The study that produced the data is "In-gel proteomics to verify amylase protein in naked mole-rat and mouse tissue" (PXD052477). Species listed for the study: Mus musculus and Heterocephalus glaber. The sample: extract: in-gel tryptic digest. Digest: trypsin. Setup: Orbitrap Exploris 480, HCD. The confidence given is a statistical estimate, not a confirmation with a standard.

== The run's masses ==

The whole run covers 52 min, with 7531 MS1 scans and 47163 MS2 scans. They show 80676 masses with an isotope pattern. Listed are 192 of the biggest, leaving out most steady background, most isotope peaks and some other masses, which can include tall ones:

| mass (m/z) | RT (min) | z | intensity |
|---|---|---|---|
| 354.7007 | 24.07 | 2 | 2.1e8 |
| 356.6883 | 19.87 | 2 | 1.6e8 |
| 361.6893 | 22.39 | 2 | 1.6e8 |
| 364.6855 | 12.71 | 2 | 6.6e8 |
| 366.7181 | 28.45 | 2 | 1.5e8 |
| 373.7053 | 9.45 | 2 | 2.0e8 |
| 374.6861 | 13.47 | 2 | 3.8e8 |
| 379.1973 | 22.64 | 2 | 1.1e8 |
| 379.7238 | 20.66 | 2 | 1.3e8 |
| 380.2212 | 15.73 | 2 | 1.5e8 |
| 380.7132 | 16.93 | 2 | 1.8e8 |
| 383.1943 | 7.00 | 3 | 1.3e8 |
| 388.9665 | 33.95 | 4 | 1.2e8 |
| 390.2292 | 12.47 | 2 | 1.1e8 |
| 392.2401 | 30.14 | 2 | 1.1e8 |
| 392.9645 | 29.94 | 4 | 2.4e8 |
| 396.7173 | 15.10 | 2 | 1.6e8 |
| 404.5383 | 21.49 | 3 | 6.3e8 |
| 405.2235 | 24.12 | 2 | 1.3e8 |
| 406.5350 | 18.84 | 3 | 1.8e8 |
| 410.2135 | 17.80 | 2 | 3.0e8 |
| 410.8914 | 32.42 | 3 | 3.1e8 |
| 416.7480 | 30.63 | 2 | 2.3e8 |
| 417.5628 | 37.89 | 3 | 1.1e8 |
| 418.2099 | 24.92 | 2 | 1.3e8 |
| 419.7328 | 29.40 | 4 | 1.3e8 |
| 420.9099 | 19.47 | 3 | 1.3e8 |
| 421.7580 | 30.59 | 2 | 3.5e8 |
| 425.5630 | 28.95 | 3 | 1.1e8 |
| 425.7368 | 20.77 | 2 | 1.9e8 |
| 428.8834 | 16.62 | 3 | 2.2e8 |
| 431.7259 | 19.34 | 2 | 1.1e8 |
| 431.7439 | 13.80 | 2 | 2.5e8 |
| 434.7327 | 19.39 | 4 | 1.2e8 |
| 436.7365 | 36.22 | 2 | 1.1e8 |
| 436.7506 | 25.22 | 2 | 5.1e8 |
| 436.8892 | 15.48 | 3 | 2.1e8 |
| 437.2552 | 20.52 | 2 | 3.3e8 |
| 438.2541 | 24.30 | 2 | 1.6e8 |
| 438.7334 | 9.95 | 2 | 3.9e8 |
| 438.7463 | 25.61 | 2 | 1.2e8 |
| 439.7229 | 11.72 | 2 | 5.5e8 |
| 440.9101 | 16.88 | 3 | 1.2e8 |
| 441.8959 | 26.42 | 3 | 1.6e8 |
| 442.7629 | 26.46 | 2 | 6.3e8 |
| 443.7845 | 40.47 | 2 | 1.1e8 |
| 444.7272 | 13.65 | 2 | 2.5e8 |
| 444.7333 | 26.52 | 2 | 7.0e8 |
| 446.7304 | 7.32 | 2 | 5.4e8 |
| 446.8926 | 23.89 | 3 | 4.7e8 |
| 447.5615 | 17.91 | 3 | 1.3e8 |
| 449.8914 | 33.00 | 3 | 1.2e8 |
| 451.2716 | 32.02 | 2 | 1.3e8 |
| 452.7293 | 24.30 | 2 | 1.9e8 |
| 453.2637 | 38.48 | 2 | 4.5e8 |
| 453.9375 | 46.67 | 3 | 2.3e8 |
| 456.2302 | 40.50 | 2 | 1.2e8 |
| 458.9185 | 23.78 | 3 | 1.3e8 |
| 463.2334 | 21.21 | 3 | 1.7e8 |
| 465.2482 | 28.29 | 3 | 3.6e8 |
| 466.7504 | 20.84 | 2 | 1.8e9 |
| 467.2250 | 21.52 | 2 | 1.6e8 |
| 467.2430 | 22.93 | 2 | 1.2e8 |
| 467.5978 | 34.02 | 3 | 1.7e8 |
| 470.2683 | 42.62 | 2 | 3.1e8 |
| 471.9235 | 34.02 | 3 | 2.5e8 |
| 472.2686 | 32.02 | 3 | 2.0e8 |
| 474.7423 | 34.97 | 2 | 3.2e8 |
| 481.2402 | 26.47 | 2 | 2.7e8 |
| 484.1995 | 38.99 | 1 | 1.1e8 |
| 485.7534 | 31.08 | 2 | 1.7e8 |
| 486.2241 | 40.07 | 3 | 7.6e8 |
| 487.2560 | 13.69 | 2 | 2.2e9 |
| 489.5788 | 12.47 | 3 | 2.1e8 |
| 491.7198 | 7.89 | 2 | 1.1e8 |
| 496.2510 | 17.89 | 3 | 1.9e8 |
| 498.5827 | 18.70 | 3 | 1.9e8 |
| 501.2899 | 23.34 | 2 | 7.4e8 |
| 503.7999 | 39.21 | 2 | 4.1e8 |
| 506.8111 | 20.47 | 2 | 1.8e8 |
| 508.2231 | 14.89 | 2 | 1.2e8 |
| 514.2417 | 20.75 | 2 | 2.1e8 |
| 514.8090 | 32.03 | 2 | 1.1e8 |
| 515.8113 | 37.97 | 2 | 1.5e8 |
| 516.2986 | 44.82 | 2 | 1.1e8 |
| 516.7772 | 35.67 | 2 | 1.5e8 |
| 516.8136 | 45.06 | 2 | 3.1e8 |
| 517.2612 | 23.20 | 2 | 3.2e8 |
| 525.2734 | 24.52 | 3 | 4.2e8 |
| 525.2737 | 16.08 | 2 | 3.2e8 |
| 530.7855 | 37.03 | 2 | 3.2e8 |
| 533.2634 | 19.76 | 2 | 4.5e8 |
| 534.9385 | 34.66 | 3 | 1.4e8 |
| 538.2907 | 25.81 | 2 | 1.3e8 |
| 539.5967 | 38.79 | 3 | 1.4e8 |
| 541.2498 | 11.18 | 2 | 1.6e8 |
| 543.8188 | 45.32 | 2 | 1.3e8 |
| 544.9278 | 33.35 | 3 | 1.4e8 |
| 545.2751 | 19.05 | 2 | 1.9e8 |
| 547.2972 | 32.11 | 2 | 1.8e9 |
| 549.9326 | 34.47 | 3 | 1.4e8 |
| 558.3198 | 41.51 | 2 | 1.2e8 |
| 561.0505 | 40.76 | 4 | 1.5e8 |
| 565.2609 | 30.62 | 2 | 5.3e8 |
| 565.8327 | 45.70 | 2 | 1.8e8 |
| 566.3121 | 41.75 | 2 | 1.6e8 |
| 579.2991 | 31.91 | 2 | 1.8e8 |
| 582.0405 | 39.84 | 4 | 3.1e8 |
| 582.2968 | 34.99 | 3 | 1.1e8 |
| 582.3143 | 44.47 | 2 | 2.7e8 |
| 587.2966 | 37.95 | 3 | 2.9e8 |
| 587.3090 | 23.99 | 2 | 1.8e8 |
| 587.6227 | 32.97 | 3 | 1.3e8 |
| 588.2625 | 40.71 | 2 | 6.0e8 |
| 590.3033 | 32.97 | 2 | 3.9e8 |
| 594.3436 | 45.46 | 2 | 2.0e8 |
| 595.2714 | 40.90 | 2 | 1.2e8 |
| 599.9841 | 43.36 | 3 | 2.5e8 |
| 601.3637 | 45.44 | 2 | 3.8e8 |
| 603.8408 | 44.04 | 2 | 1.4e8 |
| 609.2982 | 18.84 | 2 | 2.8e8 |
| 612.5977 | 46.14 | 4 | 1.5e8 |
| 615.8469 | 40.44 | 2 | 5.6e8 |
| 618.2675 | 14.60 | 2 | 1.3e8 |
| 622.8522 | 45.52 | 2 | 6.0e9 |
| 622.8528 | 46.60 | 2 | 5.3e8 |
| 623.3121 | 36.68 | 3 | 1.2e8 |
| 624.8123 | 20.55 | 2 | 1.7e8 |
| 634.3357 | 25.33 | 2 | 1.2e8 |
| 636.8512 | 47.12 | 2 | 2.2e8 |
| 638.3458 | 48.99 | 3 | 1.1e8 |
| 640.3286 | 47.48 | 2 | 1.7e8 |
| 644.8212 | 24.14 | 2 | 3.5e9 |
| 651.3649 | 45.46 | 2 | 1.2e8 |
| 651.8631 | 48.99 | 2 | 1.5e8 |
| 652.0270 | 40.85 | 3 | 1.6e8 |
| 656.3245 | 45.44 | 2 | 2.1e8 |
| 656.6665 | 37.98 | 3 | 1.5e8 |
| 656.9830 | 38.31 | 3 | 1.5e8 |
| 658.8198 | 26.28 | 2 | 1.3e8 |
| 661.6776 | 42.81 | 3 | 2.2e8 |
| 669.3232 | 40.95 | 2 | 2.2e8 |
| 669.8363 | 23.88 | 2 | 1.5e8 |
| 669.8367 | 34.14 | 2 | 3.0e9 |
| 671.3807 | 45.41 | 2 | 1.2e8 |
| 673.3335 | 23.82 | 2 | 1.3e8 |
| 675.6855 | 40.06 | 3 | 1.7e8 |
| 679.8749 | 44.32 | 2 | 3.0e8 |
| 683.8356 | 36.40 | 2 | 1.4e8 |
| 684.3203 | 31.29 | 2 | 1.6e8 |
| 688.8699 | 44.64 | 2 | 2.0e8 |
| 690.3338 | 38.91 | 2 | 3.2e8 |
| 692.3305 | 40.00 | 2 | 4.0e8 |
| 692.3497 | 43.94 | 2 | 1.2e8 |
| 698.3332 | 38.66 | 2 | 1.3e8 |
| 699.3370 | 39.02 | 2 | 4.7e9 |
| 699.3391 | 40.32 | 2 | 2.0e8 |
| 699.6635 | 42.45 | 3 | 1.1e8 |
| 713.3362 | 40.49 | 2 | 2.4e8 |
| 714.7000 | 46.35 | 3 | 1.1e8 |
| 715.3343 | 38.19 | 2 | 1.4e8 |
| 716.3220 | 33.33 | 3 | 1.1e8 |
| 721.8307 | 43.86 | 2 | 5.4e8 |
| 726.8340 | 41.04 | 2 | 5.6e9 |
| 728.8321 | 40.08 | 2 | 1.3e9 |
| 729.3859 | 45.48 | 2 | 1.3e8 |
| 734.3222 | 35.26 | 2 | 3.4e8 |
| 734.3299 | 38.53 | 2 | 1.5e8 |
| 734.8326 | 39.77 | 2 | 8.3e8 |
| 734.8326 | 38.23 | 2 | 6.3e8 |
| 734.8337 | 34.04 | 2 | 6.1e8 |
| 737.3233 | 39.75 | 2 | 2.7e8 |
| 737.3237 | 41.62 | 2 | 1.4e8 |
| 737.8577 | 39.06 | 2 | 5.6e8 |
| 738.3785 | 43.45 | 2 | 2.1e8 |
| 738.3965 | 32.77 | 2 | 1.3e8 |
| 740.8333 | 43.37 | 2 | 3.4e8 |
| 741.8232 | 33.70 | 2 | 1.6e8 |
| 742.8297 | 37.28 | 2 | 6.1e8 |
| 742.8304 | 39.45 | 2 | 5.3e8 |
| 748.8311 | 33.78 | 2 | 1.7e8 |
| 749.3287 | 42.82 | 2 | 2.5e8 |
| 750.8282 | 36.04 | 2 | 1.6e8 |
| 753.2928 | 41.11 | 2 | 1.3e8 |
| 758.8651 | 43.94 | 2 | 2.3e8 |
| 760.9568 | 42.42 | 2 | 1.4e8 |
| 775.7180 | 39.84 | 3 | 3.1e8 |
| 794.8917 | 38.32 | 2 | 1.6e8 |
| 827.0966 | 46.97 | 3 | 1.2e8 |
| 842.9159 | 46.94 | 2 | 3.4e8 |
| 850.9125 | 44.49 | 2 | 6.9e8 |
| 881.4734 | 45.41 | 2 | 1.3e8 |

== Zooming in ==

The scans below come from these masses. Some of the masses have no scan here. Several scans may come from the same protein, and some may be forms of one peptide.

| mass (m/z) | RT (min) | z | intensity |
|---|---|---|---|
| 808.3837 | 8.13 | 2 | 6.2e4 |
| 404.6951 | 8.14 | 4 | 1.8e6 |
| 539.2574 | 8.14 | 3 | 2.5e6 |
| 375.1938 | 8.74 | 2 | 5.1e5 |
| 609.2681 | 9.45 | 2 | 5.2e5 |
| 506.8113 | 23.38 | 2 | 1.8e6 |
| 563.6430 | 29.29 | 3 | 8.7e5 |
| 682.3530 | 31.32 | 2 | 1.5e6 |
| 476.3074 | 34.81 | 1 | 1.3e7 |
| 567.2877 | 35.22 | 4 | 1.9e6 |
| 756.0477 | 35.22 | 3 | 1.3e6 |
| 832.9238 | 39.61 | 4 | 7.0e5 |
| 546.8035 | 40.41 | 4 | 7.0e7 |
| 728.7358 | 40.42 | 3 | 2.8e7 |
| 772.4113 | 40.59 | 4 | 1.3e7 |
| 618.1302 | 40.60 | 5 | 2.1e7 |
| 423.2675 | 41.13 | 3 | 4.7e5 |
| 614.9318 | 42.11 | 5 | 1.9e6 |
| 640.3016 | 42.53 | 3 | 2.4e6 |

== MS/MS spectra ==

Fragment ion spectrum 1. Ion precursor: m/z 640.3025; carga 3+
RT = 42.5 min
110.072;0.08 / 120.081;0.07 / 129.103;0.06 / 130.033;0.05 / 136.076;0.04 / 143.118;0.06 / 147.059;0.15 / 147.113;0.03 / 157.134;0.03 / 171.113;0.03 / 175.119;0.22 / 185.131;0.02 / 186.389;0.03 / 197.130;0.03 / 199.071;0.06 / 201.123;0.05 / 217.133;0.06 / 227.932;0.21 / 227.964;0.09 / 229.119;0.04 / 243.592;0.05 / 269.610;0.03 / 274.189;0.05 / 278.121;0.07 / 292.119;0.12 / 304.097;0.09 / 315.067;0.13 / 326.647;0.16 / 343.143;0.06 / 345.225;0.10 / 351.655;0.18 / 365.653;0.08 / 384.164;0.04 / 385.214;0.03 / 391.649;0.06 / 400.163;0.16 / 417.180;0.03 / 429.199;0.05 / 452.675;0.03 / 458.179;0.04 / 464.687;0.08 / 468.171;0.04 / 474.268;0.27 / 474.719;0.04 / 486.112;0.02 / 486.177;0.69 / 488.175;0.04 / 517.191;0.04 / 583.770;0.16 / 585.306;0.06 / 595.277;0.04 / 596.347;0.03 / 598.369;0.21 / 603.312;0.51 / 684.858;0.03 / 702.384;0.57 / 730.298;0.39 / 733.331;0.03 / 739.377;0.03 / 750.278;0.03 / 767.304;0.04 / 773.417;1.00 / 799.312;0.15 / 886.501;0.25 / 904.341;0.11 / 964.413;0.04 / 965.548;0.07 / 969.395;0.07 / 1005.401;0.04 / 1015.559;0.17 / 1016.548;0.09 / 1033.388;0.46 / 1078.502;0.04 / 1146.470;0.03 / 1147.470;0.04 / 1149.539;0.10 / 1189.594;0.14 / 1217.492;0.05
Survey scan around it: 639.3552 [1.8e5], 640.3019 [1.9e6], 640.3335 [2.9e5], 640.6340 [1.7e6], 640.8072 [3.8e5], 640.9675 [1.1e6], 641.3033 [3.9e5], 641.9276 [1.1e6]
Assignment: HSM[+15.9949]NPFC[+71.0371]EIAVEEAVR
Posterior probability: 90%
Protein: Electron transfer flavoprotein subunit beta (ETFB, A0A0P6JU44, Heterocephalus glaber)
Labelled peaks:
m/z 773.417: y(7)
m/z 486.177: b(4)
m/z 702.384: y(6)
m/z 603.312: y(5)
m/z 1033.388: b(8)
m/z 730.298: b(6)
m/z 474.268: y(4)
m/z 886.501: y(8)
m/z 175.119: y(1)
m/z 1189.594: y(10)
m/z 292.119: b(5)++
m/z 904.341: b(7)
m/z 345.225: y(3)
m/z 304.097: int. C[+71.0371]E
m/z 365.653: b(6)++
m/z 110.072: imm. H
m/z 969.395: b(8)-CH4SO
m/z 120.081: imm. F
m/z 143.118: int. AV-CO
m/z 585.306: y(5)-H2O
m/z 201.123: int. VE-CO
m/z 274.189: y(2)
m/z 243.592: b(4)++
m/z 429.199: int. AVEE
m/z 1147.470: b(9) iso1
m/z 468.171: b(4)-H2O
m/z 229.119: int. VE
m/z 458.179: a(4)
m/z 1146.470: b(9)
m/z 171.113: int. AV
m/z 417.180: int. C[+71.0371]EI
m/z 452.675: b(7)++
m/z 157.134: int. IA-CO
m/z 185.131: int. IA

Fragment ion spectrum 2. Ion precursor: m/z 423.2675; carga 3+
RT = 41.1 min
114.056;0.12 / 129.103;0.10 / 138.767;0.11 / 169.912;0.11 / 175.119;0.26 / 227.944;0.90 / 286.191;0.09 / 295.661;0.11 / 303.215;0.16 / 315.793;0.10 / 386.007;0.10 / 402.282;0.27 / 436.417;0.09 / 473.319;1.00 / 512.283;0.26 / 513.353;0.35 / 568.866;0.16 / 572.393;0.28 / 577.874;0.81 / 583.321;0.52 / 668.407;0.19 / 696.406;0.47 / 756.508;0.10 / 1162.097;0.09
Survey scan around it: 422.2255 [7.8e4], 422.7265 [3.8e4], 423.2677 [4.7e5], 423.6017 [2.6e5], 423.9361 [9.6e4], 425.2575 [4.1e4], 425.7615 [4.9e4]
Assignment: [+42.0106]-AELRALVAVKR
Posterior probability: 99%
Protein: Electron transfer flavoprotein subunit beta (ETFB, A0A0P6JU44, Heterocephalus glaber)
Labelled peaks:
m/z 473.319: y(4)
m/z 577.874: y(10)++
m/z 583.321: b(5)
m/z 696.406: b(6)
m/z 513.353: y(9)++
m/z 572.393: y(5)
m/z 402.282: y(3)
m/z 175.119: y(1)
m/z 512.283: b(4)
m/z 668.407: a(6)
m/z 568.866: y(10)-H2O++
m/z 303.215: y(2)
m/z 114.056: b(1)
m/z 756.508: y(7)
m/z 286.191: y(2)-NH3

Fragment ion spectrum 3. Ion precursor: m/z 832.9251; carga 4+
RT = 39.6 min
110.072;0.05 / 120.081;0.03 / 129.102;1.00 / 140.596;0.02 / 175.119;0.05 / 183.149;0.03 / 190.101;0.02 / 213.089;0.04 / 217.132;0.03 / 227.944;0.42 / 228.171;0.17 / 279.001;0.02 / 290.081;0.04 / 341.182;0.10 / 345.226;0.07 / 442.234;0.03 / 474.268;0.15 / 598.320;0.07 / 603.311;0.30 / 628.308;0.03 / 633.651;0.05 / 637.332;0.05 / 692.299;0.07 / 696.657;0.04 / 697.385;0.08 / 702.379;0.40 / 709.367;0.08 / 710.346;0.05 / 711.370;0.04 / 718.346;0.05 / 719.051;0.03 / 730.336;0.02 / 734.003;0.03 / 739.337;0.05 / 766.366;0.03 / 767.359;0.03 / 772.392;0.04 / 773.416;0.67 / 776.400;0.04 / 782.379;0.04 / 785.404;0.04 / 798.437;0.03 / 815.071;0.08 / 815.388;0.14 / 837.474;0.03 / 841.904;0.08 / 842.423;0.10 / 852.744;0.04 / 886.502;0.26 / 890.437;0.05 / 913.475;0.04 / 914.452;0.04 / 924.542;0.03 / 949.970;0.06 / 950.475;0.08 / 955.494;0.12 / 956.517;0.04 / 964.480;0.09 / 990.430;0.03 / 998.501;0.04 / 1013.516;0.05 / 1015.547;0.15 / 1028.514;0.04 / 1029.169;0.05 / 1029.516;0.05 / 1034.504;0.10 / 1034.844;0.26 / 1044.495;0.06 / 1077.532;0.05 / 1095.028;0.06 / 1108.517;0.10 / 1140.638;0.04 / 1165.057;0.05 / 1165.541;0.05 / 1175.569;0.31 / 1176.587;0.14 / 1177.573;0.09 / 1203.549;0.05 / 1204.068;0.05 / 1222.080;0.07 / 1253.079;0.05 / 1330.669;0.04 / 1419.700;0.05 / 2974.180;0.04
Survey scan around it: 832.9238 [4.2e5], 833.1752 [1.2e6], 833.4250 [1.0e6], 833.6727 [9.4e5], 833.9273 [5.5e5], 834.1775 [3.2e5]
Compared with scan 1, the neutral mass is about 1409.79 Da heavier. Shared peaks include scan 1's y(1), y(3), y(4), y(5), y(6), y(7) and y(8).
Assignment: VKPDKTGVVTDGVKHSM[+15.9949]NPFC[+57.0215]EIAVEEAVR
Posterior probability: 99%
Protein: Electron transfer flavoprotein subunit beta (ETFB, A0A0P6JU44, Heterocephalus glaber)
Labelled peaks:
m/z 773.416: y(7)
m/z 702.379: y(6)
m/z 1175.569: y(10)
m/z 603.311: y(5)
m/z 1034.844: y(28)+++ iso1
m/z 886.502: y(8)
m/z 228.171: b(2)
m/z 474.268: y(4)
m/z 1015.547: y(9)
m/z 955.494: b(18)++
m/z 1034.504: y(28)+++
m/z 341.182: int. KPD
m/z 815.071: b(22)+++
m/z 598.320: int. PDKTGV
m/z 1222.080: b(22)++
m/z 345.226: y(3)
m/z 1095.028: y(19)++
m/z 637.332: b(18)+++
m/z 175.119: y(1)
m/z 710.346: y(12)++
m/z 110.072: imm. H
m/z 1419.700: y(12)
m/z 1140.638: b(11)
m/z 1330.669: y(24)++
m/z 290.081: int. C[+57.0215]E
m/z 998.501: y(9)-NH3
m/z 213.089: int. PD
m/z 852.744: b(23)+++
m/z 924.542: b(9)
m/z 120.081: imm. F
m/z 767.359: y(13)++

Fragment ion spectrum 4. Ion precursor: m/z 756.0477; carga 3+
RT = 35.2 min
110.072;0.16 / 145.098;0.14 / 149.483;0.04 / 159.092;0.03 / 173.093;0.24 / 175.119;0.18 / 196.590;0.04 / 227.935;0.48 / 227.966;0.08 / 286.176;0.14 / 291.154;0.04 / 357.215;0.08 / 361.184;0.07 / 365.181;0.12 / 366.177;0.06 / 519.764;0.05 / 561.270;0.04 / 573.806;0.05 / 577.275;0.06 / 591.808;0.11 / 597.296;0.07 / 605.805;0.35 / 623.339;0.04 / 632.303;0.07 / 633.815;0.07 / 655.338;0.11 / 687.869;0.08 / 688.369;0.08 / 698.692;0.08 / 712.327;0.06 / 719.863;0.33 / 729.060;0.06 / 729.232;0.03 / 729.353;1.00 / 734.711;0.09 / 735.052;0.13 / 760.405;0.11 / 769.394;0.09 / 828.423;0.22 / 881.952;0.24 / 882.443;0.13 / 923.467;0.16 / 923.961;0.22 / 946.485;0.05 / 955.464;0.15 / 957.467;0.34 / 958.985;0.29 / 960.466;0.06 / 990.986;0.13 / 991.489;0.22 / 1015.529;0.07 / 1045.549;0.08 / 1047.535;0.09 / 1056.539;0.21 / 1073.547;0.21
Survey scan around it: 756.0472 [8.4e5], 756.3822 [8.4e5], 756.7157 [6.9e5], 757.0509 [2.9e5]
Assignment: TALAM[+15.9949]GADRGIHVEVPAAEADR
Posterior probability: 99%
Protein: Electron transfer flavoprotein subunit beta (ETFB, A0A0P6JU44, Heterocephalus glaber)
Labelled peaks:
m/z 729.353: y(7)
m/z 605.805: b(12)++
m/z 957.467: y(9)
m/z 719.863: b(14)++
m/z 958.985: y(19)-CH4SO++
m/z 881.952: y(17)++
m/z 173.093: b(2)
m/z 828.423: y(8)
m/z 991.489: y(19)++ iso1
m/z 923.961: y(18)-CH4SO++ iso1
m/z 1056.539: y(10)
m/z 1073.547: b(11)
m/z 175.119: y(1)
m/z 110.072: imm. H
m/z 923.467: y(18)-CH4SO++
m/z 955.464: y(18)++
m/z 286.176: b(3)
m/z 145.098: a(2)
m/z 990.986: y(19)++
m/z 735.052: precursor-CH4SO+++ iso1
m/z 365.181: y(7)++
m/z 655.338: b(13)++
m/z 760.405: y(14)++
m/z 1047.535: y(20)++
m/z 769.394: b(15)++
m/z 734.711: precursor-CH4SO+++
m/z 698.692: y(20)+++
m/z 1045.549: a(11)
m/z 357.215: b(4)
m/z 1015.529: y(20)-CH4SO++
m/z 632.303: b(7)
m/z 597.296: y(11)++
m/z 361.184: y(3)
m/z 712.327: y(7)-NH3
m/z 960.466: b(10)
m/z 366.177: int. HVE
m/z 519.764: y(10)-H2O++
m/z 561.270: b(6)

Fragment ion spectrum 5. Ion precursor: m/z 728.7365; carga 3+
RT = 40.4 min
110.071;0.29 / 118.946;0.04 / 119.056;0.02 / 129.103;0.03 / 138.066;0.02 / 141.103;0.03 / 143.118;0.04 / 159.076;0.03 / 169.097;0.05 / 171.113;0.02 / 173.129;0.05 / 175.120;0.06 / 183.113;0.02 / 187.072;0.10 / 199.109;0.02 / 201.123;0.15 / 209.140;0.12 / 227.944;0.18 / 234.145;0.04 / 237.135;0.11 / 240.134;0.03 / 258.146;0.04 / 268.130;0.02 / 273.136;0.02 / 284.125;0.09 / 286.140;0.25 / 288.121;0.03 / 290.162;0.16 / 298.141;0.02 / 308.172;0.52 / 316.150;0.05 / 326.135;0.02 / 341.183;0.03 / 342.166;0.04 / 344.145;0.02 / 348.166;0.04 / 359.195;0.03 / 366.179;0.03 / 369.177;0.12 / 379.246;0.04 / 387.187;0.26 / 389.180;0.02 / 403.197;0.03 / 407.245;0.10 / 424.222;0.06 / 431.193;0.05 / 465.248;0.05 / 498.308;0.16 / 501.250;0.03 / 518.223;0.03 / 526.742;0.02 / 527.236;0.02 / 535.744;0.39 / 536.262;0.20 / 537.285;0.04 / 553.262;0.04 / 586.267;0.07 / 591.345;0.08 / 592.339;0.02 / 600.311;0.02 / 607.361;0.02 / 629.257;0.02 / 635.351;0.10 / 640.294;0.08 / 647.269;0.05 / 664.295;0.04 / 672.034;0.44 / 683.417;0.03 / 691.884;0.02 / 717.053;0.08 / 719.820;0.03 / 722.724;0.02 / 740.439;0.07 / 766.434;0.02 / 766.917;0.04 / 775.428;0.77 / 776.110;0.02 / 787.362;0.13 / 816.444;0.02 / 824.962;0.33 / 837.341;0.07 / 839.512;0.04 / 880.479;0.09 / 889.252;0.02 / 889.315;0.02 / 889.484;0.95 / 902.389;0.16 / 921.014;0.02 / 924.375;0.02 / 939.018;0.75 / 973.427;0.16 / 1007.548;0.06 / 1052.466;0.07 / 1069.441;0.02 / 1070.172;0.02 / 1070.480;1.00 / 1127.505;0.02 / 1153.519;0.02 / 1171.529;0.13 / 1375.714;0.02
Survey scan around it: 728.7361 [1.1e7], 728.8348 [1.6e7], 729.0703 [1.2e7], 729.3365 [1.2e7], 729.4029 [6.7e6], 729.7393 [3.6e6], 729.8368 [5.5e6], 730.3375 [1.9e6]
Assignment: GIHVEVPAAEADRVGPLQVAR
Posterior probability: 99%
Protein: Electron transfer flavoprotein subunit beta (ETFB, A0A0P6JU44, Heterocephalus glaber)
Labelled peaks:
m/z 889.484: y(17)++
m/z 775.428: y(15)++
m/z 939.018: y(18)++
m/z 308.172: b(3)
m/z 672.034: y(19)+++
m/z 824.962: y(16)++
m/z 110.071: imm. H
m/z 290.162: b(3)-H2O
m/z 498.308: y(9)++
m/z 369.177: int. PAAE
m/z 209.140: int. HV-CO
m/z 237.135: int. HV
m/z 407.245: b(4)
m/z 635.351: b(6)
m/z 187.072: int. AD
m/z 880.479: y(17)-H2O++
m/z 591.345: y(11)++
m/z 740.439: y(7)
m/z 1007.548: y(19)++
m/z 175.120: y(1)
m/z 169.097: int. PA
m/z 465.248: int. HVEV
m/z 839.512: y(8)
m/z 143.118: a(2)
m/z 766.917: y(15)-NH3++
m/z 348.166: int. HVE-H2O
m/z 379.246: a(4)
m/z 366.179: int. HVE
m/z 141.103: int. PA-CO
m/z 240.134: int. PAA
m/z 159.076: int. AD-CO
m/z 683.417: y(6)
m/z 607.361: a(6)
m/z 816.444: y(16)-NH3++
m/z 171.113: b(2)

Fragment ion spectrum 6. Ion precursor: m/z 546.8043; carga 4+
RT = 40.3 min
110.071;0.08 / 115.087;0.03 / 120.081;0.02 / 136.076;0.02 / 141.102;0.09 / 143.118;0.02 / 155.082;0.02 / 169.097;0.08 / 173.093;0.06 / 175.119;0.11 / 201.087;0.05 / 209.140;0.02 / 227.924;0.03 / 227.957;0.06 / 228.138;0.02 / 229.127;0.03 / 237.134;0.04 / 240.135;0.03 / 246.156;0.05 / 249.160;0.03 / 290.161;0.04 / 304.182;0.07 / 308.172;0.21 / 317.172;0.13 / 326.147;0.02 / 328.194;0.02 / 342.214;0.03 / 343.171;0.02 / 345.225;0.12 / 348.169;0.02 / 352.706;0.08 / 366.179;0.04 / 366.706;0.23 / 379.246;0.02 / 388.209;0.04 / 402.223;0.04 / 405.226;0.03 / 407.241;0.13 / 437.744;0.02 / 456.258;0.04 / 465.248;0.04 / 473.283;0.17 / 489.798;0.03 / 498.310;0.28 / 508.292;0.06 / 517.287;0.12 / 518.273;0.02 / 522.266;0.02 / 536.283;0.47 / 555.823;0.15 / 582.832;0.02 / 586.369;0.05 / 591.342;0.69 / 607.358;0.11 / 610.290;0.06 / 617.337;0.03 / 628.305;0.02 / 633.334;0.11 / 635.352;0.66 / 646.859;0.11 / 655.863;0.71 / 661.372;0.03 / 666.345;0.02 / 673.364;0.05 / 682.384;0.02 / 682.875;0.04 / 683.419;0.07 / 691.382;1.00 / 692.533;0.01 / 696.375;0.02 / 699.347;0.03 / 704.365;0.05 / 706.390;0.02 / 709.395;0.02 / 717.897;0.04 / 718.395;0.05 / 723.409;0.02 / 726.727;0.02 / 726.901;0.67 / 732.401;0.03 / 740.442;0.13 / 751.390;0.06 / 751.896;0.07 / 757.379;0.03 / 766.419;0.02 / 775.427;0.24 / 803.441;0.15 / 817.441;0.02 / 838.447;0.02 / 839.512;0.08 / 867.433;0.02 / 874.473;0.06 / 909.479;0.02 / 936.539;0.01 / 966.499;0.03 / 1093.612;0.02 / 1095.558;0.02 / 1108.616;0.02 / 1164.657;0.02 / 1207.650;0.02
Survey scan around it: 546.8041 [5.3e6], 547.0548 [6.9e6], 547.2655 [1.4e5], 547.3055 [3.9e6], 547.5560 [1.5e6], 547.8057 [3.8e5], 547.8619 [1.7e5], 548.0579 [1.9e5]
The same neutral mass as scan 5, in a different charge state and at about the same time. Shared peaks include scan 5's b(6), y(1), y(6), y(7), y(8), y(9)++, y(11)++ and y(15)++.
Assignment: GIHVEVPAAEADRVGPLQVAR
Posterior probability: 99%
Protein: Electron transfer flavoprotein subunit beta (ETFB, A0A0P6JU44, Heterocephalus glaber)
Labelled peaks:
m/z 691.382: y(13)++
m/z 655.863: y(12)++
m/z 591.342: y(11)++
m/z 726.901: y(14)++
m/z 635.352: b(6)
m/z 536.283: b(5)
m/z 498.310: y(9)++
m/z 775.427: y(15)++
m/z 366.706: b(7)++
m/z 308.172: b(3)
m/z 473.283: y(4)
m/z 803.441: b(8)
m/z 555.823: y(10)++
m/z 407.241: b(4)
m/z 740.442: y(7)
m/z 345.225: y(3)
m/z 517.287: y(15)+++
m/z 175.119: y(1)
m/z 607.358: a(6)
m/z 646.859: y(12)-H2O++
m/z 141.102: int. PA-CO
m/z 839.512: y(8)
m/z 110.071: imm. H
m/z 169.097: int. PA
m/z 683.419: y(6)
m/z 751.896: b(15)++ iso1
m/z 751.390: b(15)++
m/z 874.473: b(9)
m/z 508.292: a(5)
m/z 173.093: int. AE-CO
m/z 201.087: int. AE
m/z 246.156: y(2)
m/z 718.395: y(14)-H2O++ iso1
m/z 586.369: y(5)
m/z 237.134: int. HV
m/z 402.223: b(8)++
m/z 366.179: int. HVE
m/z 717.897: y(14)-H2O++
m/z 290.161: b(3)-H2O
m/z 465.248: int. HVEV
m/z 456.258: y(4)-NH3
m/z 732.401: b(7)
m/z 240.135: int. PAA
m/z 617.337: b(6)-H2O
m/z 489.798: y(9)-NH3++
m/z 229.127: y(2)-NH3
m/z 342.214: y(6)++
m/z 518.273: b(5)-H2O
m/z 582.832: y(11)-NH3++
m/z 766.419: y(15)-H2O++
m/z 379.246: a(4)
m/z 437.744: b(9)++
m/z 155.082: int. GP
m/z 209.140: int. HV-CO
m/z 1093.612: y(10)-NH3
m/z 348.169: int. HVE-H2O
m/z 1164.657: y(11)-NH3
m/z 343.171: int. ADR
m/z 143.118: a(2)
m/z 723.409: y(7)-NH3

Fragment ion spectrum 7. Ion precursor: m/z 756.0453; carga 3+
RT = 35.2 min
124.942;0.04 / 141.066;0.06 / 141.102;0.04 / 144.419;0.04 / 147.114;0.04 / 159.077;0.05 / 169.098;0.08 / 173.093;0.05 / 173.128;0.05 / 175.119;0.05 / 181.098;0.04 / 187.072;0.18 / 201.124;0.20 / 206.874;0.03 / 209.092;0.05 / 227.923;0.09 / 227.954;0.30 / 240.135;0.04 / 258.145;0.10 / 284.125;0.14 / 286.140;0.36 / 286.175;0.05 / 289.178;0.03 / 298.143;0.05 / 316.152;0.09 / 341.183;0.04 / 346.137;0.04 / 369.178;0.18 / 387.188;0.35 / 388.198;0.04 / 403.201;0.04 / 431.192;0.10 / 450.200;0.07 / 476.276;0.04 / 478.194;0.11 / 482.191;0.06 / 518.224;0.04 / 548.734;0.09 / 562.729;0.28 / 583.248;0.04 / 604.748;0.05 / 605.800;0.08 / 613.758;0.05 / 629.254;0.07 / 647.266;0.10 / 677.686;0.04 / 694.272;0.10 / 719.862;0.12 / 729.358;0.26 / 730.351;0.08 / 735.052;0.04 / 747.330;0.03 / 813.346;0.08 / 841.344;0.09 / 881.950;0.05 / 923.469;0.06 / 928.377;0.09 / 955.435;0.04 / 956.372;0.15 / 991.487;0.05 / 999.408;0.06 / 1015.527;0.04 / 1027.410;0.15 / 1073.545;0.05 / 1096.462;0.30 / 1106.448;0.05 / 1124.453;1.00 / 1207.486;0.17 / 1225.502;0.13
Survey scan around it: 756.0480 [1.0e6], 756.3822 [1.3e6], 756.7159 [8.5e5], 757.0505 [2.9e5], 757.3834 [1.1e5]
Same precursor as scan 4 and at about the same time. Shared peaks include scan 4's b(2), b(3), b(11), b(12)++, b(14)++, y(1), y(7) and y(17)++.
Assignment: TALAM[+15.9949]GADRGIHVEVPAAEADR
Posterior probability: 90%
Protein: Electron transfer flavoprotein subunit beta (ETFB, A0A0P6JU44, Heterocephalus glaber)
Labelled peaks:
m/z 729.358: y(7)
m/z 719.862: b(14)++
m/z 605.800: b(12)++
m/z 286.175: b(3)
m/z 1073.545: b(11)
m/z 175.119: y(1)
m/z 173.093: b(2)
m/z 881.950: y(17)++
m/z 181.098: y(3)++
m/z 747.330: b(8)

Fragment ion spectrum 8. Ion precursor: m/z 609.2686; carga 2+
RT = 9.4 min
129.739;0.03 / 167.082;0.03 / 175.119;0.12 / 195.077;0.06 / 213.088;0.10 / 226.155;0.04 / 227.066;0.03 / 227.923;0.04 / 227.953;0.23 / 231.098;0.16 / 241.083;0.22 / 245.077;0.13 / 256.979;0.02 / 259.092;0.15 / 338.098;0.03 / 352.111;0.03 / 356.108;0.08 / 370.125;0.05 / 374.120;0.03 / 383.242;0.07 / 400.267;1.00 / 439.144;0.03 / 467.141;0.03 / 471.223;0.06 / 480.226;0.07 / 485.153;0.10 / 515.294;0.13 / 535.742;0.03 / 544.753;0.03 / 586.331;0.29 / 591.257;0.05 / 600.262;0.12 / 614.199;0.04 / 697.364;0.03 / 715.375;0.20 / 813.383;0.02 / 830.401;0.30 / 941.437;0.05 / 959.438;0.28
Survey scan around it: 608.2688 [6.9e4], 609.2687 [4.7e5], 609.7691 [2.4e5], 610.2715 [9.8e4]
Assignment: EEEDEADPKR
Posterior probability: 99%
Protein: Parathymosin (Ptms, A0AAX6S4L2, Heterocephalus glaber)
Labelled peaks:
m/z 400.267: y(3)
m/z 830.401: y(7)
m/z 586.331: y(5)
m/z 959.438: y(8)
m/z 241.083: b(2)-H2O
m/z 715.375: y(6)
m/z 231.098: a(2)
m/z 259.092: b(2)
m/z 245.077: int. ED
m/z 515.294: y(4)
m/z 600.262: precursor-H2O++
m/z 175.119: y(1)
m/z 485.153: b(4)-H2O
m/z 213.088: int. DP
m/z 356.108: int. EED-H2O
m/z 383.242: y(3)-NH3
m/z 480.226: y(8)++
m/z 471.223: y(8)-H2O++
m/z 941.437: y(8)-H2O
m/z 370.125: b(3)-H2O
m/z 614.199: b(5)-H2O
m/z 226.155: int. PK
m/z 374.120: int. EED
m/z 544.753: y(9)++
m/z 697.364: y(6)-H2O
m/z 535.742: y(9)-H2O++
m/z 227.066: int. ED-H2O

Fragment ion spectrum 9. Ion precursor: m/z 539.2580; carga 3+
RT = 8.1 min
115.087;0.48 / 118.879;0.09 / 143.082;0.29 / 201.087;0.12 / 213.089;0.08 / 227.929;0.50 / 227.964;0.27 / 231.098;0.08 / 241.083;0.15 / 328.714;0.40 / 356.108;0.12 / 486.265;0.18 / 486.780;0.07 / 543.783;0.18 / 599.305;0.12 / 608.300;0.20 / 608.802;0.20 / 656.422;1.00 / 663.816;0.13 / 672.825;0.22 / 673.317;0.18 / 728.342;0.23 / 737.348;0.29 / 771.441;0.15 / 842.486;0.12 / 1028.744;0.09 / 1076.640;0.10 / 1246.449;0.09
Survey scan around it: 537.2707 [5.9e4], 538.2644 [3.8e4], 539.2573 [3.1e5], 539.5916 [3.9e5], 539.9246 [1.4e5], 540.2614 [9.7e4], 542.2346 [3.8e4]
Assignment: AAEEEDEADPKRQK
Posterior probability: 99%
Protein: Parathymosin (Ptms, A0AAX6S4L2, Heterocephalus glaber)
Labelled peaks:
m/z 656.422: y(5)
m/z 115.087: a(2)
m/z 328.714: y(5)++
m/z 737.348: y(12)++
m/z 143.082: b(2)
m/z 728.342: y(12)-H2O++
m/z 672.825: y(11)++
m/z 608.802: y(10)++ iso1
m/z 608.300: y(10)++
m/z 543.783: y(9)++
m/z 486.265: y(8)++
m/z 771.441: y(6)
m/z 663.816: y(11)-H2O++
m/z 842.486: y(7)
m/z 599.305: y(10)-H2O++
m/z 201.087: int. AE
m/z 213.089: int. DP

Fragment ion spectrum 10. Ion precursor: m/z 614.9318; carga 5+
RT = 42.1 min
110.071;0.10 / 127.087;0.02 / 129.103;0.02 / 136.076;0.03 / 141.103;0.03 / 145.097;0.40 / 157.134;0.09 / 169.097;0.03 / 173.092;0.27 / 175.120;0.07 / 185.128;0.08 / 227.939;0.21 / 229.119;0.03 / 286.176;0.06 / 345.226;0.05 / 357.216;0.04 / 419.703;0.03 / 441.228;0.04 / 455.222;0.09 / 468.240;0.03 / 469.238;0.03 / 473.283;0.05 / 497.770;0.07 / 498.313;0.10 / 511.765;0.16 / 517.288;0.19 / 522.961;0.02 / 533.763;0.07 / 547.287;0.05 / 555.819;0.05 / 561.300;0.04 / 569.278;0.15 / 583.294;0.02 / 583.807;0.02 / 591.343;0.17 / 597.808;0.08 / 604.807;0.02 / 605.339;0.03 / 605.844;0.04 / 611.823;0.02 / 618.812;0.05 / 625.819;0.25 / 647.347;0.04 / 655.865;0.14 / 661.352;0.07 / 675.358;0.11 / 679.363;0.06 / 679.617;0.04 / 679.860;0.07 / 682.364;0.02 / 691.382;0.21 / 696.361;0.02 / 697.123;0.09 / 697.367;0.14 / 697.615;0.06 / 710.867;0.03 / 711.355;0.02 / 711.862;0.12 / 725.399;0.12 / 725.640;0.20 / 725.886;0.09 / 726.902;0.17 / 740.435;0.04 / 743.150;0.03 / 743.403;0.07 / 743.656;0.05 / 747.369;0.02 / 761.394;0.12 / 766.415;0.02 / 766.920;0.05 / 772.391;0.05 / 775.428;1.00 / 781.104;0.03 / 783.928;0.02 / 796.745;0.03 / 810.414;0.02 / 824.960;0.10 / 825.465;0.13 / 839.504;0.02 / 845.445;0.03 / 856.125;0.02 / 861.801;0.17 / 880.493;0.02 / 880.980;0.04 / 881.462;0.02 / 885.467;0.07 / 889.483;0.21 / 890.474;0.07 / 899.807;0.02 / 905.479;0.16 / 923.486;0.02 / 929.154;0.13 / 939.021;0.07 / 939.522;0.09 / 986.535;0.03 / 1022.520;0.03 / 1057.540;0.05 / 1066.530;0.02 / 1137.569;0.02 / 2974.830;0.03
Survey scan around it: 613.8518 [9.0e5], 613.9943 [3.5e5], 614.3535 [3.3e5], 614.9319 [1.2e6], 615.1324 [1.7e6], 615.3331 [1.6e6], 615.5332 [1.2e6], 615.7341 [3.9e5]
Compared with scan 6, this peptide measures about 886.43 Da heavier. Shared peaks include that scan's y(9)++, y(10)++, y(11)++, y(12)++, y(13)++, y(14)++, y(15)++ and y(15)+++. Shifted by that mass, divided by the ion's charge: scan 6's b(8)++ to 845.445 (b(17)++ here).
Assignment: TALAMGADRGIHVEVPAAEADRVGPLQVAR
Posterior probability: 99%
Protein: Electron transfer flavoprotein subunit beta (ETFB, A0A0P6JU44, Heterocephalus glaber)
Labelled peaks:
m/z 775.428: y(15)++
m/z 145.097: a(2)
m/z 173.092: b(2)
m/z 691.382: y(13)++
m/z 889.483: y(17)++
m/z 517.288: y(15)+++
m/z 591.343: y(11)++
m/z 726.902: y(14)++
m/z 861.801: y(25)+++
m/z 905.479: y(26)+++
m/z 655.865: y(12)++
m/z 929.154: y(27)+++
m/z 825.465: y(16)++ iso1
m/z 761.394: b(15)++
m/z 711.862: b(14)++
m/z 110.071: imm. H
m/z 824.960: y(16)++
m/z 498.313: y(9)++
m/z 939.522: y(18)++ iso1
m/z 157.134: int. AL-CO
m/z 185.128: int. AL
m/z 597.808: b(12)++
m/z 175.120: y(1)
m/z 939.021: y(18)++
m/z 286.176: b(3)
m/z 345.226: y(3)
m/z 473.283: y(4)
m/z 766.920: y(15)-NH3++
m/z 555.819: y(10)++
m/z 1057.540: b(11)
m/z 647.347: b(13)++
m/z 740.435: y(7)
m/z 357.216: b(4)
m/z 880.980: y(17)-NH3++
m/z 169.097: int. PA
m/z 141.103: int. PA-CO
m/z 796.745: b(24)+++
m/z 229.119: int. VE
m/z 845.445: b(17)++
m/z 766.415: y(15)-H2O++
m/z 839.504: y(8)

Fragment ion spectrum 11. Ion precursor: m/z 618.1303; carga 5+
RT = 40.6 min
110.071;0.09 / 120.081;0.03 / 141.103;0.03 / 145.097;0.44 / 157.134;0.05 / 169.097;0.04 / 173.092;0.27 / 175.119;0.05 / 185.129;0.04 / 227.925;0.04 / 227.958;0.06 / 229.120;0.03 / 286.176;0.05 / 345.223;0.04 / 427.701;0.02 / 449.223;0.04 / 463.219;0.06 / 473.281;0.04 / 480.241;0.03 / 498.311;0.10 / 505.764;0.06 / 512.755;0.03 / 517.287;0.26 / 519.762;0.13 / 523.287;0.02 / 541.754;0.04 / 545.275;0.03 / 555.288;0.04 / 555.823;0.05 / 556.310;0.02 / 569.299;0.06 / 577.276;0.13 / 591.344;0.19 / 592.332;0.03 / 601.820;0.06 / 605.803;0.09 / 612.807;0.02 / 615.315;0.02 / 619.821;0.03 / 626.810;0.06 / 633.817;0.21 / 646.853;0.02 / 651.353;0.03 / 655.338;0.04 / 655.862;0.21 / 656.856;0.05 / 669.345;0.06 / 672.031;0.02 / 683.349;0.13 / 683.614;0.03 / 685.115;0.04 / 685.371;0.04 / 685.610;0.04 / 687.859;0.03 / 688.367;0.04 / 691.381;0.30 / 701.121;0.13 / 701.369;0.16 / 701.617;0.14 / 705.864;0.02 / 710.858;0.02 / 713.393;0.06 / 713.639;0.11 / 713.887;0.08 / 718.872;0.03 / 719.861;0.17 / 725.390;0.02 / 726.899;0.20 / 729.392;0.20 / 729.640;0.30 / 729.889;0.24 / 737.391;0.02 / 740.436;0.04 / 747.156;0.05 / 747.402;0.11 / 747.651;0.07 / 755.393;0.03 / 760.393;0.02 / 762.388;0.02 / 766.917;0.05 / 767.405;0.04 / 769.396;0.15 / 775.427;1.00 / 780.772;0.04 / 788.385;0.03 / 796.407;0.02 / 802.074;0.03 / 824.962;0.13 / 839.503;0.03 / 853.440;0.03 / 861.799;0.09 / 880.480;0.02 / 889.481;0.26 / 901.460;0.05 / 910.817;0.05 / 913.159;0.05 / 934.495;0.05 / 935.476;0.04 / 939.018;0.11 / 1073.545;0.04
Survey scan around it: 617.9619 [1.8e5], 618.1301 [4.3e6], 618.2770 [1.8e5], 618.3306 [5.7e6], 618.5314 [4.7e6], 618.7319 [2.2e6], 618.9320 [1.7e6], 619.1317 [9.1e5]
Relative to scan 10, this peptide measures about 15.99 Da heavier. Shared peaks include scan 10's y(13)++, y(14)++, y(15)++, y(15)+++, y(16)++, y(17)++, y(18)++ and y(25)+++. Shifted by that mass, divided by the ion's charge: scan 10's b(11) to 1073.545, b(12)++ to 605.803, b(13)++ to 655.338, b(14)++ to 719.861, b(15)++ to 769.396.
Assignment: TALAM[+15.9949]GADRGIHVEVPAAEADRVGPLQVAR
Posterior probability: 99%
Protein: Electron transfer flavoprotein subunit beta (ETFB, A0A0P6JU44, Heterocephalus glaber)
Labelled peaks:
m/z 775.427: y(15)++
m/z 145.097: a(2)
m/z 691.381: y(13)++
m/z 173.092: b(2)
m/z 517.287: y(15)+++
m/z 889.481: y(17)++
m/z 655.862: y(12)++
m/z 726.899: y(14)++
m/z 591.344: y(11)++
m/z 719.861: b(14)++
m/z 769.396: b(15)++
m/z 824.962: y(16)++
m/z 939.018: y(18)++
m/z 498.311: y(9)++
m/z 861.799: y(25)+++
m/z 605.803: b(12)++
m/z 110.071: imm. H
m/z 569.299: b(17)+++
m/z 175.119: y(1)
m/z 157.134: int. AL-CO
m/z 766.917: y(15)-NH3++
m/z 910.817: y(26)+++
m/z 555.823: y(10)++
m/z 286.176: b(3)
m/z 934.495: y(27)+++
m/z 473.281: y(4)
m/z 740.436: y(7)
m/z 345.223: y(3)
m/z 655.338: b(13)++
m/z 169.097: int. PA
m/z 1073.545: b(11)
m/z 780.772: y(22)+++
m/z 185.129: int. AL
m/z 853.440: b(17)++
m/z 802.074: b(24)+++
m/z 839.503: y(8)
m/z 141.103: int. PA-CO
m/z 480.241: b(14)+++
m/z 229.120: int. VE
m/z 646.853: y(12)-H2O++
m/z 672.031: y(19)+++
m/z 760.393: b(15)-H2O++
m/z 710.858: b(14)-H2O++
m/z 880.480: y(17)-H2O++

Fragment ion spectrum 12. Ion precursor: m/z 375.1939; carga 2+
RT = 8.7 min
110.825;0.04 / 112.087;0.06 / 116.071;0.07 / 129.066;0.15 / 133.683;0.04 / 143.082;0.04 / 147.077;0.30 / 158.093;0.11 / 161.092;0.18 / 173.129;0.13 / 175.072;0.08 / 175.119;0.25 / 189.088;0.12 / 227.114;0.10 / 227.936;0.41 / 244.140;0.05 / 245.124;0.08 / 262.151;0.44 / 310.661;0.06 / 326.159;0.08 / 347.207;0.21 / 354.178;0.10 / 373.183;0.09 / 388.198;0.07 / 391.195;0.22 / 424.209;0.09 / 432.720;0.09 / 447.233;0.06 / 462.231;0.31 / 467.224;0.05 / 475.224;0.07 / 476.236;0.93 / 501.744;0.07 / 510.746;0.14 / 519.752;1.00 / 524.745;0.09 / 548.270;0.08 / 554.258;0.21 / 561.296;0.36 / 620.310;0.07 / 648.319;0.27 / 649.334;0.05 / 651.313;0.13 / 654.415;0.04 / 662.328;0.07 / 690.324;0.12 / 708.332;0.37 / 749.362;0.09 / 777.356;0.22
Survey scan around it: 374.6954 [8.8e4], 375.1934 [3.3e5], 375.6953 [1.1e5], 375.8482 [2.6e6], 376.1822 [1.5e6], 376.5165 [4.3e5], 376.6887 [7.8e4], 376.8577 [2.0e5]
Assignment: TSVDTAR
Posterior probability: 95%
Protein: Lon protease homolog 2, peroxisomal (Lonp2, Q9DBN5, Mus musculus)
Labelled peaks:
m/z 561.296: y(5)
m/z 462.231: y(4)
m/z 648.319: y(6)
m/z 175.119: y(1)
m/z 347.207: y(3)
m/z 161.092: a(2)
m/z 189.088: b(2)
m/z 158.093: y(1)-NH3
m/z 112.087: imm. R-NH3
Another precursor seems to contribute: SSSRGPYESR, charge 3, m/z 375.85; its peaks: b(2) 175.072, y(2) 262.151, y(3) 391.195, b(5) 475.224, y(4) 554.258, y(5) 651.313, y(6) 708.332

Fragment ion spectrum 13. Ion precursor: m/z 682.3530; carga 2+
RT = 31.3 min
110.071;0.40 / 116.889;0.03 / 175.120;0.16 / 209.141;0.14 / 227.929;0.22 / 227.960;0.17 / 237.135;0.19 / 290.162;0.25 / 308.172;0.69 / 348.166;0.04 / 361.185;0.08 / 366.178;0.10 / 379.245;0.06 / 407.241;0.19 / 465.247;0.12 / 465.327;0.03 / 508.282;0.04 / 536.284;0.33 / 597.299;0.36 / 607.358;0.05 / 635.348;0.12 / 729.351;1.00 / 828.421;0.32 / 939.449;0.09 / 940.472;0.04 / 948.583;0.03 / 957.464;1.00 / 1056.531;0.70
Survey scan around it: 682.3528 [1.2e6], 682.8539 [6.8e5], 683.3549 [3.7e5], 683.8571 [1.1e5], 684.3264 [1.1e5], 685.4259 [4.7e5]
Relative to scan 5, the neutral mass is about 820.50 Da lighter. Recurring here: scan 5's b(3), b(4), b(6) and y(1). Moved by the same mass, divided by the ion's charge: that scan's y(19)++ to 597.299 (y(11)++ here).
Assignment: GIHVEVPAAEADR
Posterior probability: 99%
Protein: Electron transfer flavoprotein subunit beta (ETFB, A0A0P6JU44, Heterocephalus glaber)
Labelled peaks:
m/z 729.351: y(7)
m/z 957.464: y(9)
m/z 1056.531: y(10)
m/z 308.172: b(3)
m/z 110.071: imm. H
m/z 597.299: y(11)++
m/z 536.284: b(5)
m/z 828.421: y(8)
m/z 290.162: b(3)-H2O
m/z 407.241: b(4)
m/z 237.135: int. HV
m/z 175.120: y(1)
m/z 209.141: int. HV-CO
m/z 635.348: b(6)
m/z 465.247: int. HVEV
m/z 366.178: int. HVE
m/z 939.449: y(9)-H2O
m/z 361.185: y(3)
m/z 379.245: a(4)
m/z 607.358: a(6)
m/z 348.166: int. HVE-H2O

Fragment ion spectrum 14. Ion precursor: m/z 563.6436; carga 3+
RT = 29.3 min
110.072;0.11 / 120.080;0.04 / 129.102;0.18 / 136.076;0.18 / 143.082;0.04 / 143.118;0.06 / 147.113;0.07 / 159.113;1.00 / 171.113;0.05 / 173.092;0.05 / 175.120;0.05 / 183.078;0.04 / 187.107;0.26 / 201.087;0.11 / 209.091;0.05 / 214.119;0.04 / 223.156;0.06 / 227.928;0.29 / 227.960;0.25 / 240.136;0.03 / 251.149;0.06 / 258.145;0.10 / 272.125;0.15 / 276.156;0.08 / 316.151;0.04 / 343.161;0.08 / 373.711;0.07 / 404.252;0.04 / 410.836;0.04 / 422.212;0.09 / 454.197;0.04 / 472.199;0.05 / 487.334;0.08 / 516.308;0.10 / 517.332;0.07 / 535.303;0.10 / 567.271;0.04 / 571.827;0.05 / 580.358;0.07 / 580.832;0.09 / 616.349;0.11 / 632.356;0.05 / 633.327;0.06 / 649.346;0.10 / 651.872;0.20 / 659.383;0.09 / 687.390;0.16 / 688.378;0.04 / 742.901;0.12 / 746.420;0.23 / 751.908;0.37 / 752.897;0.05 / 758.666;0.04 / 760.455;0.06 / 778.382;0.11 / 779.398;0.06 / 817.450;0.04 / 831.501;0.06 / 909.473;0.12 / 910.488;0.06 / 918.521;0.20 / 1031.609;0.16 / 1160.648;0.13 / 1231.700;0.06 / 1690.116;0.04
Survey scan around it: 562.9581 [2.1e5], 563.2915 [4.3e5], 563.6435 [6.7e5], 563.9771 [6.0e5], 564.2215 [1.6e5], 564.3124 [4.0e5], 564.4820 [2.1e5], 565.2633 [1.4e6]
Assignment: SVEAAAELSAKDLKEK
Posterior probability: 99%
Protein: Parathymosin (Ptms, A0AAX6S4L2, Heterocephalus glaber)
Labelled peaks:
m/z 159.113: a(2)
m/z 751.908: y(14)++
m/z 187.107: b(2)
m/z 918.521: y(8)
m/z 651.872: y(12)++
m/z 129.102: y(1)-H2O
m/z 687.390: y(13)++
m/z 1031.609: y(9)
m/z 272.125: int. EAA
m/z 1160.648: y(10)
m/z 742.901: y(14)-H2O++
m/z 616.349: y(11)++
m/z 201.087: int. EA
m/z 258.145: y(2)-H2O
m/z 516.308: y(9)++
m/z 580.832: y(10)++
m/z 343.161: int. EAAA
m/z 276.156: y(2)
m/z 147.113: y(1)
m/z 517.332: y(4)
m/z 831.501: y(7)
m/z 1231.700: y(11)
m/z 760.455: y(6)
m/z 632.356: y(5)
m/z 173.092: int. EA-CO
m/z 571.827: y(10)-H2O++
m/z 214.119: int. AAA
m/z 404.252: y(3)
m/z 143.082: int. AA
m/z 316.151: b(3)
m/z 183.078: int. EA-H2O
Another precursor seems to contribute: HIGNLNEYSGDLKAR, charge 3, m/z 562.96; its peaks: y(1) 175.120, b(2) 251.149, b(4) 422.212, y(4) 487.334, b(5) 535.303, b(6) 649.346, y(6) 659.383, y(7) 746.420, b(7) 778.382

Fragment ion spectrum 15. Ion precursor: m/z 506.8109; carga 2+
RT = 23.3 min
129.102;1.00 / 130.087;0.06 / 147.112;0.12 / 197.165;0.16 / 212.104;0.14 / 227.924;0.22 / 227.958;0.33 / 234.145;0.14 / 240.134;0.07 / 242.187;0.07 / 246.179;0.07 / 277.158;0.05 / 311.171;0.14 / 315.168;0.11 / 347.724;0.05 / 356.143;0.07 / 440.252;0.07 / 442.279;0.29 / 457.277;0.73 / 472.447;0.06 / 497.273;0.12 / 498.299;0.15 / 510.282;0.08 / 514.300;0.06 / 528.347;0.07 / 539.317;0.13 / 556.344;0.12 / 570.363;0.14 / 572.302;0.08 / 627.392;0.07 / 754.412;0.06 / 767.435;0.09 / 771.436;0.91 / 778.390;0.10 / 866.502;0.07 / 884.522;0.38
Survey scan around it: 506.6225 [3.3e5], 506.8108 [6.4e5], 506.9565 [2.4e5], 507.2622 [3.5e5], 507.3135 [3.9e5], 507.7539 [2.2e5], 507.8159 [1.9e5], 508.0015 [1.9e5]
Assignment: KISNLPNVK
Posterior probability: 99%
Protein: glutathione transferase (LOC110343871, A0AAX6S4M9, Heterocephalus glaber)
Labelled peaks:
m/z 129.102: y(1)-H2O
m/z 771.436: y(7)
m/z 457.277: y(4)
m/z 884.522: y(8)
m/z 498.299: precursor-NH3++
m/z 311.171: int. PNV
m/z 570.363: y(5)
m/z 212.104: int. PN
m/z 539.317: b(5)-NH3
m/z 147.112: y(1)
m/z 556.344: b(5)
m/z 315.168: int. ISN
m/z 767.435: b(7)
m/z 246.179: y(2)
m/z 528.347: a(5)
m/z 242.187: b(2)
m/z 440.252: y(4)-NH3
m/z 866.502: b(8)
m/z 754.412: y(7)-NH3
m/z 130.087: y(1)-NH3

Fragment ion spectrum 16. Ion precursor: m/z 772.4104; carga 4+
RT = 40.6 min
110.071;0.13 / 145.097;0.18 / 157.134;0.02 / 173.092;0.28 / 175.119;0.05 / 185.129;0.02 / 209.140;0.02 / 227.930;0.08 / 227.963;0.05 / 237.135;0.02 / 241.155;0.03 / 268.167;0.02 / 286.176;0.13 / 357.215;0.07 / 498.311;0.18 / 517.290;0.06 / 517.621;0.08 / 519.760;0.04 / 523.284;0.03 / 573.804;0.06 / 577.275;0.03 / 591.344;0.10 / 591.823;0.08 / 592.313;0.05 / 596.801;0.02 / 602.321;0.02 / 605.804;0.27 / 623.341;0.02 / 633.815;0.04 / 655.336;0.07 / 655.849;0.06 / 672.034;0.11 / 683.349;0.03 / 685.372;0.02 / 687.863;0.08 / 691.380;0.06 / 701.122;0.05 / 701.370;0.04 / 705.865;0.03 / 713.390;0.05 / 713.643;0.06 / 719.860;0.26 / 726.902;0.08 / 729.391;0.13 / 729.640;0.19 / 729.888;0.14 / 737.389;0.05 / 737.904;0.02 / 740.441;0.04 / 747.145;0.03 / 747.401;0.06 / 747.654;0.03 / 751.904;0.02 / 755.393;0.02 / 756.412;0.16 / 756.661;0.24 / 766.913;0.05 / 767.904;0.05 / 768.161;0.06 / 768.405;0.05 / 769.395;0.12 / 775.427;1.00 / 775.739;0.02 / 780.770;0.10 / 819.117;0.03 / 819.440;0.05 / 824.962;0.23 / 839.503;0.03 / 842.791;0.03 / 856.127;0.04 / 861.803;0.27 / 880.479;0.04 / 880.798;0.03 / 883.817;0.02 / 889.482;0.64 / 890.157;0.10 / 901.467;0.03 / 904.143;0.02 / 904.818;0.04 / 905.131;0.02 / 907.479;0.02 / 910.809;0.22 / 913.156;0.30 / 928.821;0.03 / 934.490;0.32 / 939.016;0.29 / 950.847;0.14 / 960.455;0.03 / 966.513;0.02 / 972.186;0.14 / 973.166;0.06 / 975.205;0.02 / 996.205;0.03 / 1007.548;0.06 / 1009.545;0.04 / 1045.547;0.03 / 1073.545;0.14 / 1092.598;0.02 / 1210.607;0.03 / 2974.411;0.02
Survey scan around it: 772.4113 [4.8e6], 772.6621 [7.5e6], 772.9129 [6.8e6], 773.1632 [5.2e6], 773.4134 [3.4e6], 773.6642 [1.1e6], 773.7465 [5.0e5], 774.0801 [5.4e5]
Same neutral mass as scan 11, in a different charge state and at about the same time. Shared peaks include that scan's y(16)++, y(17)++, y(18)++, y(19)+++, y(22)+++, y(25)+++, y(26)+++ and y(27)+++.
Assignment: TALAM[+15.9949]GADRGIHVEVPAAEADRVGPLQVAR
Posterior probability: 99%
Protein: Electron transfer flavoprotein subunit beta (ETFB, A0A0P6JU44, Heterocephalus glaber)
Labelled peaks:
m/z 775.427: y(15)++
m/z 889.482: y(17)++
m/z 934.490: y(27)+++
m/z 939.016: y(18)++
m/z 173.092: b(2)
m/z 605.804: b(12)++
m/z 861.803: y(25)+++
m/z 719.860: b(14)++
m/z 756.661: precursor-CH4SO++++ iso1
m/z 824.962: y(16)++
m/z 910.809: y(26)+++
m/z 729.640: y(28)++++ iso1
m/z 498.311: y(9)++
m/z 145.097: a(2)
m/z 756.412: precursor-CH4SO++++
m/z 729.888: y(28)++++ iso2
m/z 972.186: y(28)+++
m/z 1073.545: b(11)
m/z 729.391: y(28)++++
m/z 110.071: imm. H
m/z 286.176: b(3)
m/z 769.395: b(15)++
m/z 672.034: y(19)+++
m/z 780.770: y(22)+++
m/z 591.344: y(11)++
m/z 517.621: y(15)+++ iso1
m/z 726.902: y(14)++
m/z 655.336: b(13)++
m/z 357.215: b(4)
m/z 768.161: precursor-NH3++++
m/z 1007.548: y(19)++
m/z 517.290: y(15)+++
m/z 691.380: y(13)++
m/z 747.401: y(29)++++ iso1
m/z 766.913: y(15)-NH3++
m/z 175.119: y(1)
m/z 768.405: precursor-NH3++++ iso1
m/z 701.122: y(27)++++
m/z 767.904: precursor-H2O++++
m/z 740.441: y(7)
m/z 880.479: y(17)-H2O++
m/z 701.370: y(27)++++ iso1
m/z 1009.545: b(11)-CH4SO
m/z 819.117: y(23)+++
m/z 1045.547: a(11)
m/z 842.791: y(24)+++
m/z 747.654: y(29)++++ iso2
m/z 747.145: y(29)++++
m/z 960.455: b(10)
m/z 839.503: y(8)
m/z 1210.607: b(12)
m/z 185.129: int. AL
m/z 209.140: int. HV-CO
m/z 1092.598: y(21)++
m/z 237.135: int. HV
m/z 268.167: b(3)-H2O
m/z 596.801: b(12)-H2O++
m/z 157.134: int. AL-CO

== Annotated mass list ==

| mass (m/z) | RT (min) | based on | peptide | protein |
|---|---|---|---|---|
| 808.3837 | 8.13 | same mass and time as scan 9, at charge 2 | AAEEEDEADPKRQK | Ptms |
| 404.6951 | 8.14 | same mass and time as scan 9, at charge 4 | AAEEEDEADPKRQK | Ptms |
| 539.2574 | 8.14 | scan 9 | AAEEEDEADPKRQK | Ptms |
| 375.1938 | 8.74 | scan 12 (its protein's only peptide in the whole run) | TSVDTAR | Lonp2 (rests on one peptide) |
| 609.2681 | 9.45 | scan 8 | EEEDEADPKR | Ptms |
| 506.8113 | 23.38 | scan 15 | KISNLPNVK | glutathione transferase (A0AAX6S4M9) |
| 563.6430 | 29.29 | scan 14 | SVEAAAELSAKDLKEK | Ptms |
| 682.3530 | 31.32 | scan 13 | GIHVEVPAAEADR | ETFB |
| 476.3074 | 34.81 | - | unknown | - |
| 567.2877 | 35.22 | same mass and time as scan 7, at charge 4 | TALAM[+15.9949]GADRGIHVEVPAAEADR | ETFB |
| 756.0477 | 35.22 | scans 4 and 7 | TALAM[+15.9949]GADRGIHVEVPAAEADR | ETFB |
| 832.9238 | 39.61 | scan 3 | VKPDKTGVVTDGVKHSM[+15.9949]NPFC[+57.0215]EIAVEEAVR | ETFB |
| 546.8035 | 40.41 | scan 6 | GIHVEVPAAEADRVGPLQVAR | ETFB |
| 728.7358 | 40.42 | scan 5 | GIHVEVPAAEADRVGPLQVAR | ETFB |
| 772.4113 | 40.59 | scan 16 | TALAM[+15.9949]GADRGIHVEVPAAEADRVGPLQVAR | ETFB |
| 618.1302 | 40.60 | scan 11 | TALAM[+15.9949]GADRGIHVEVPAAEADRVGPLQVAR | ETFB |
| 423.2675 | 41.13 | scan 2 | [+42.0106]-AELRALVAVKR | ETFB |
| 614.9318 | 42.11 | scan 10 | TALAMGADRGIHVEVPAAEADRVGPLQVAR | ETFB |
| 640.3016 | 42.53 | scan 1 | HSM[+15.9949]NPFC[+71.0371]EIAVEEAVR | ETFB |

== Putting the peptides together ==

- Scans 1, 2, 3, 4, 5, 6, 7, 10, 11, 13 and 16: 7 peptides of Electron transfer flavoprotein subunit beta (ETFB, A0A0P6JU44, Heterocephalus glaber). These scans cover residues 2-12, 22-51 and 77-106 of its 255 residues.
- Scans 8, 9 and 14: 3 peptides of Parathymosin (Ptms, A0AAX6S4L2, Heterocephalus glaber). These scans cover residues 5-20 and 82-95 of its 102 residues.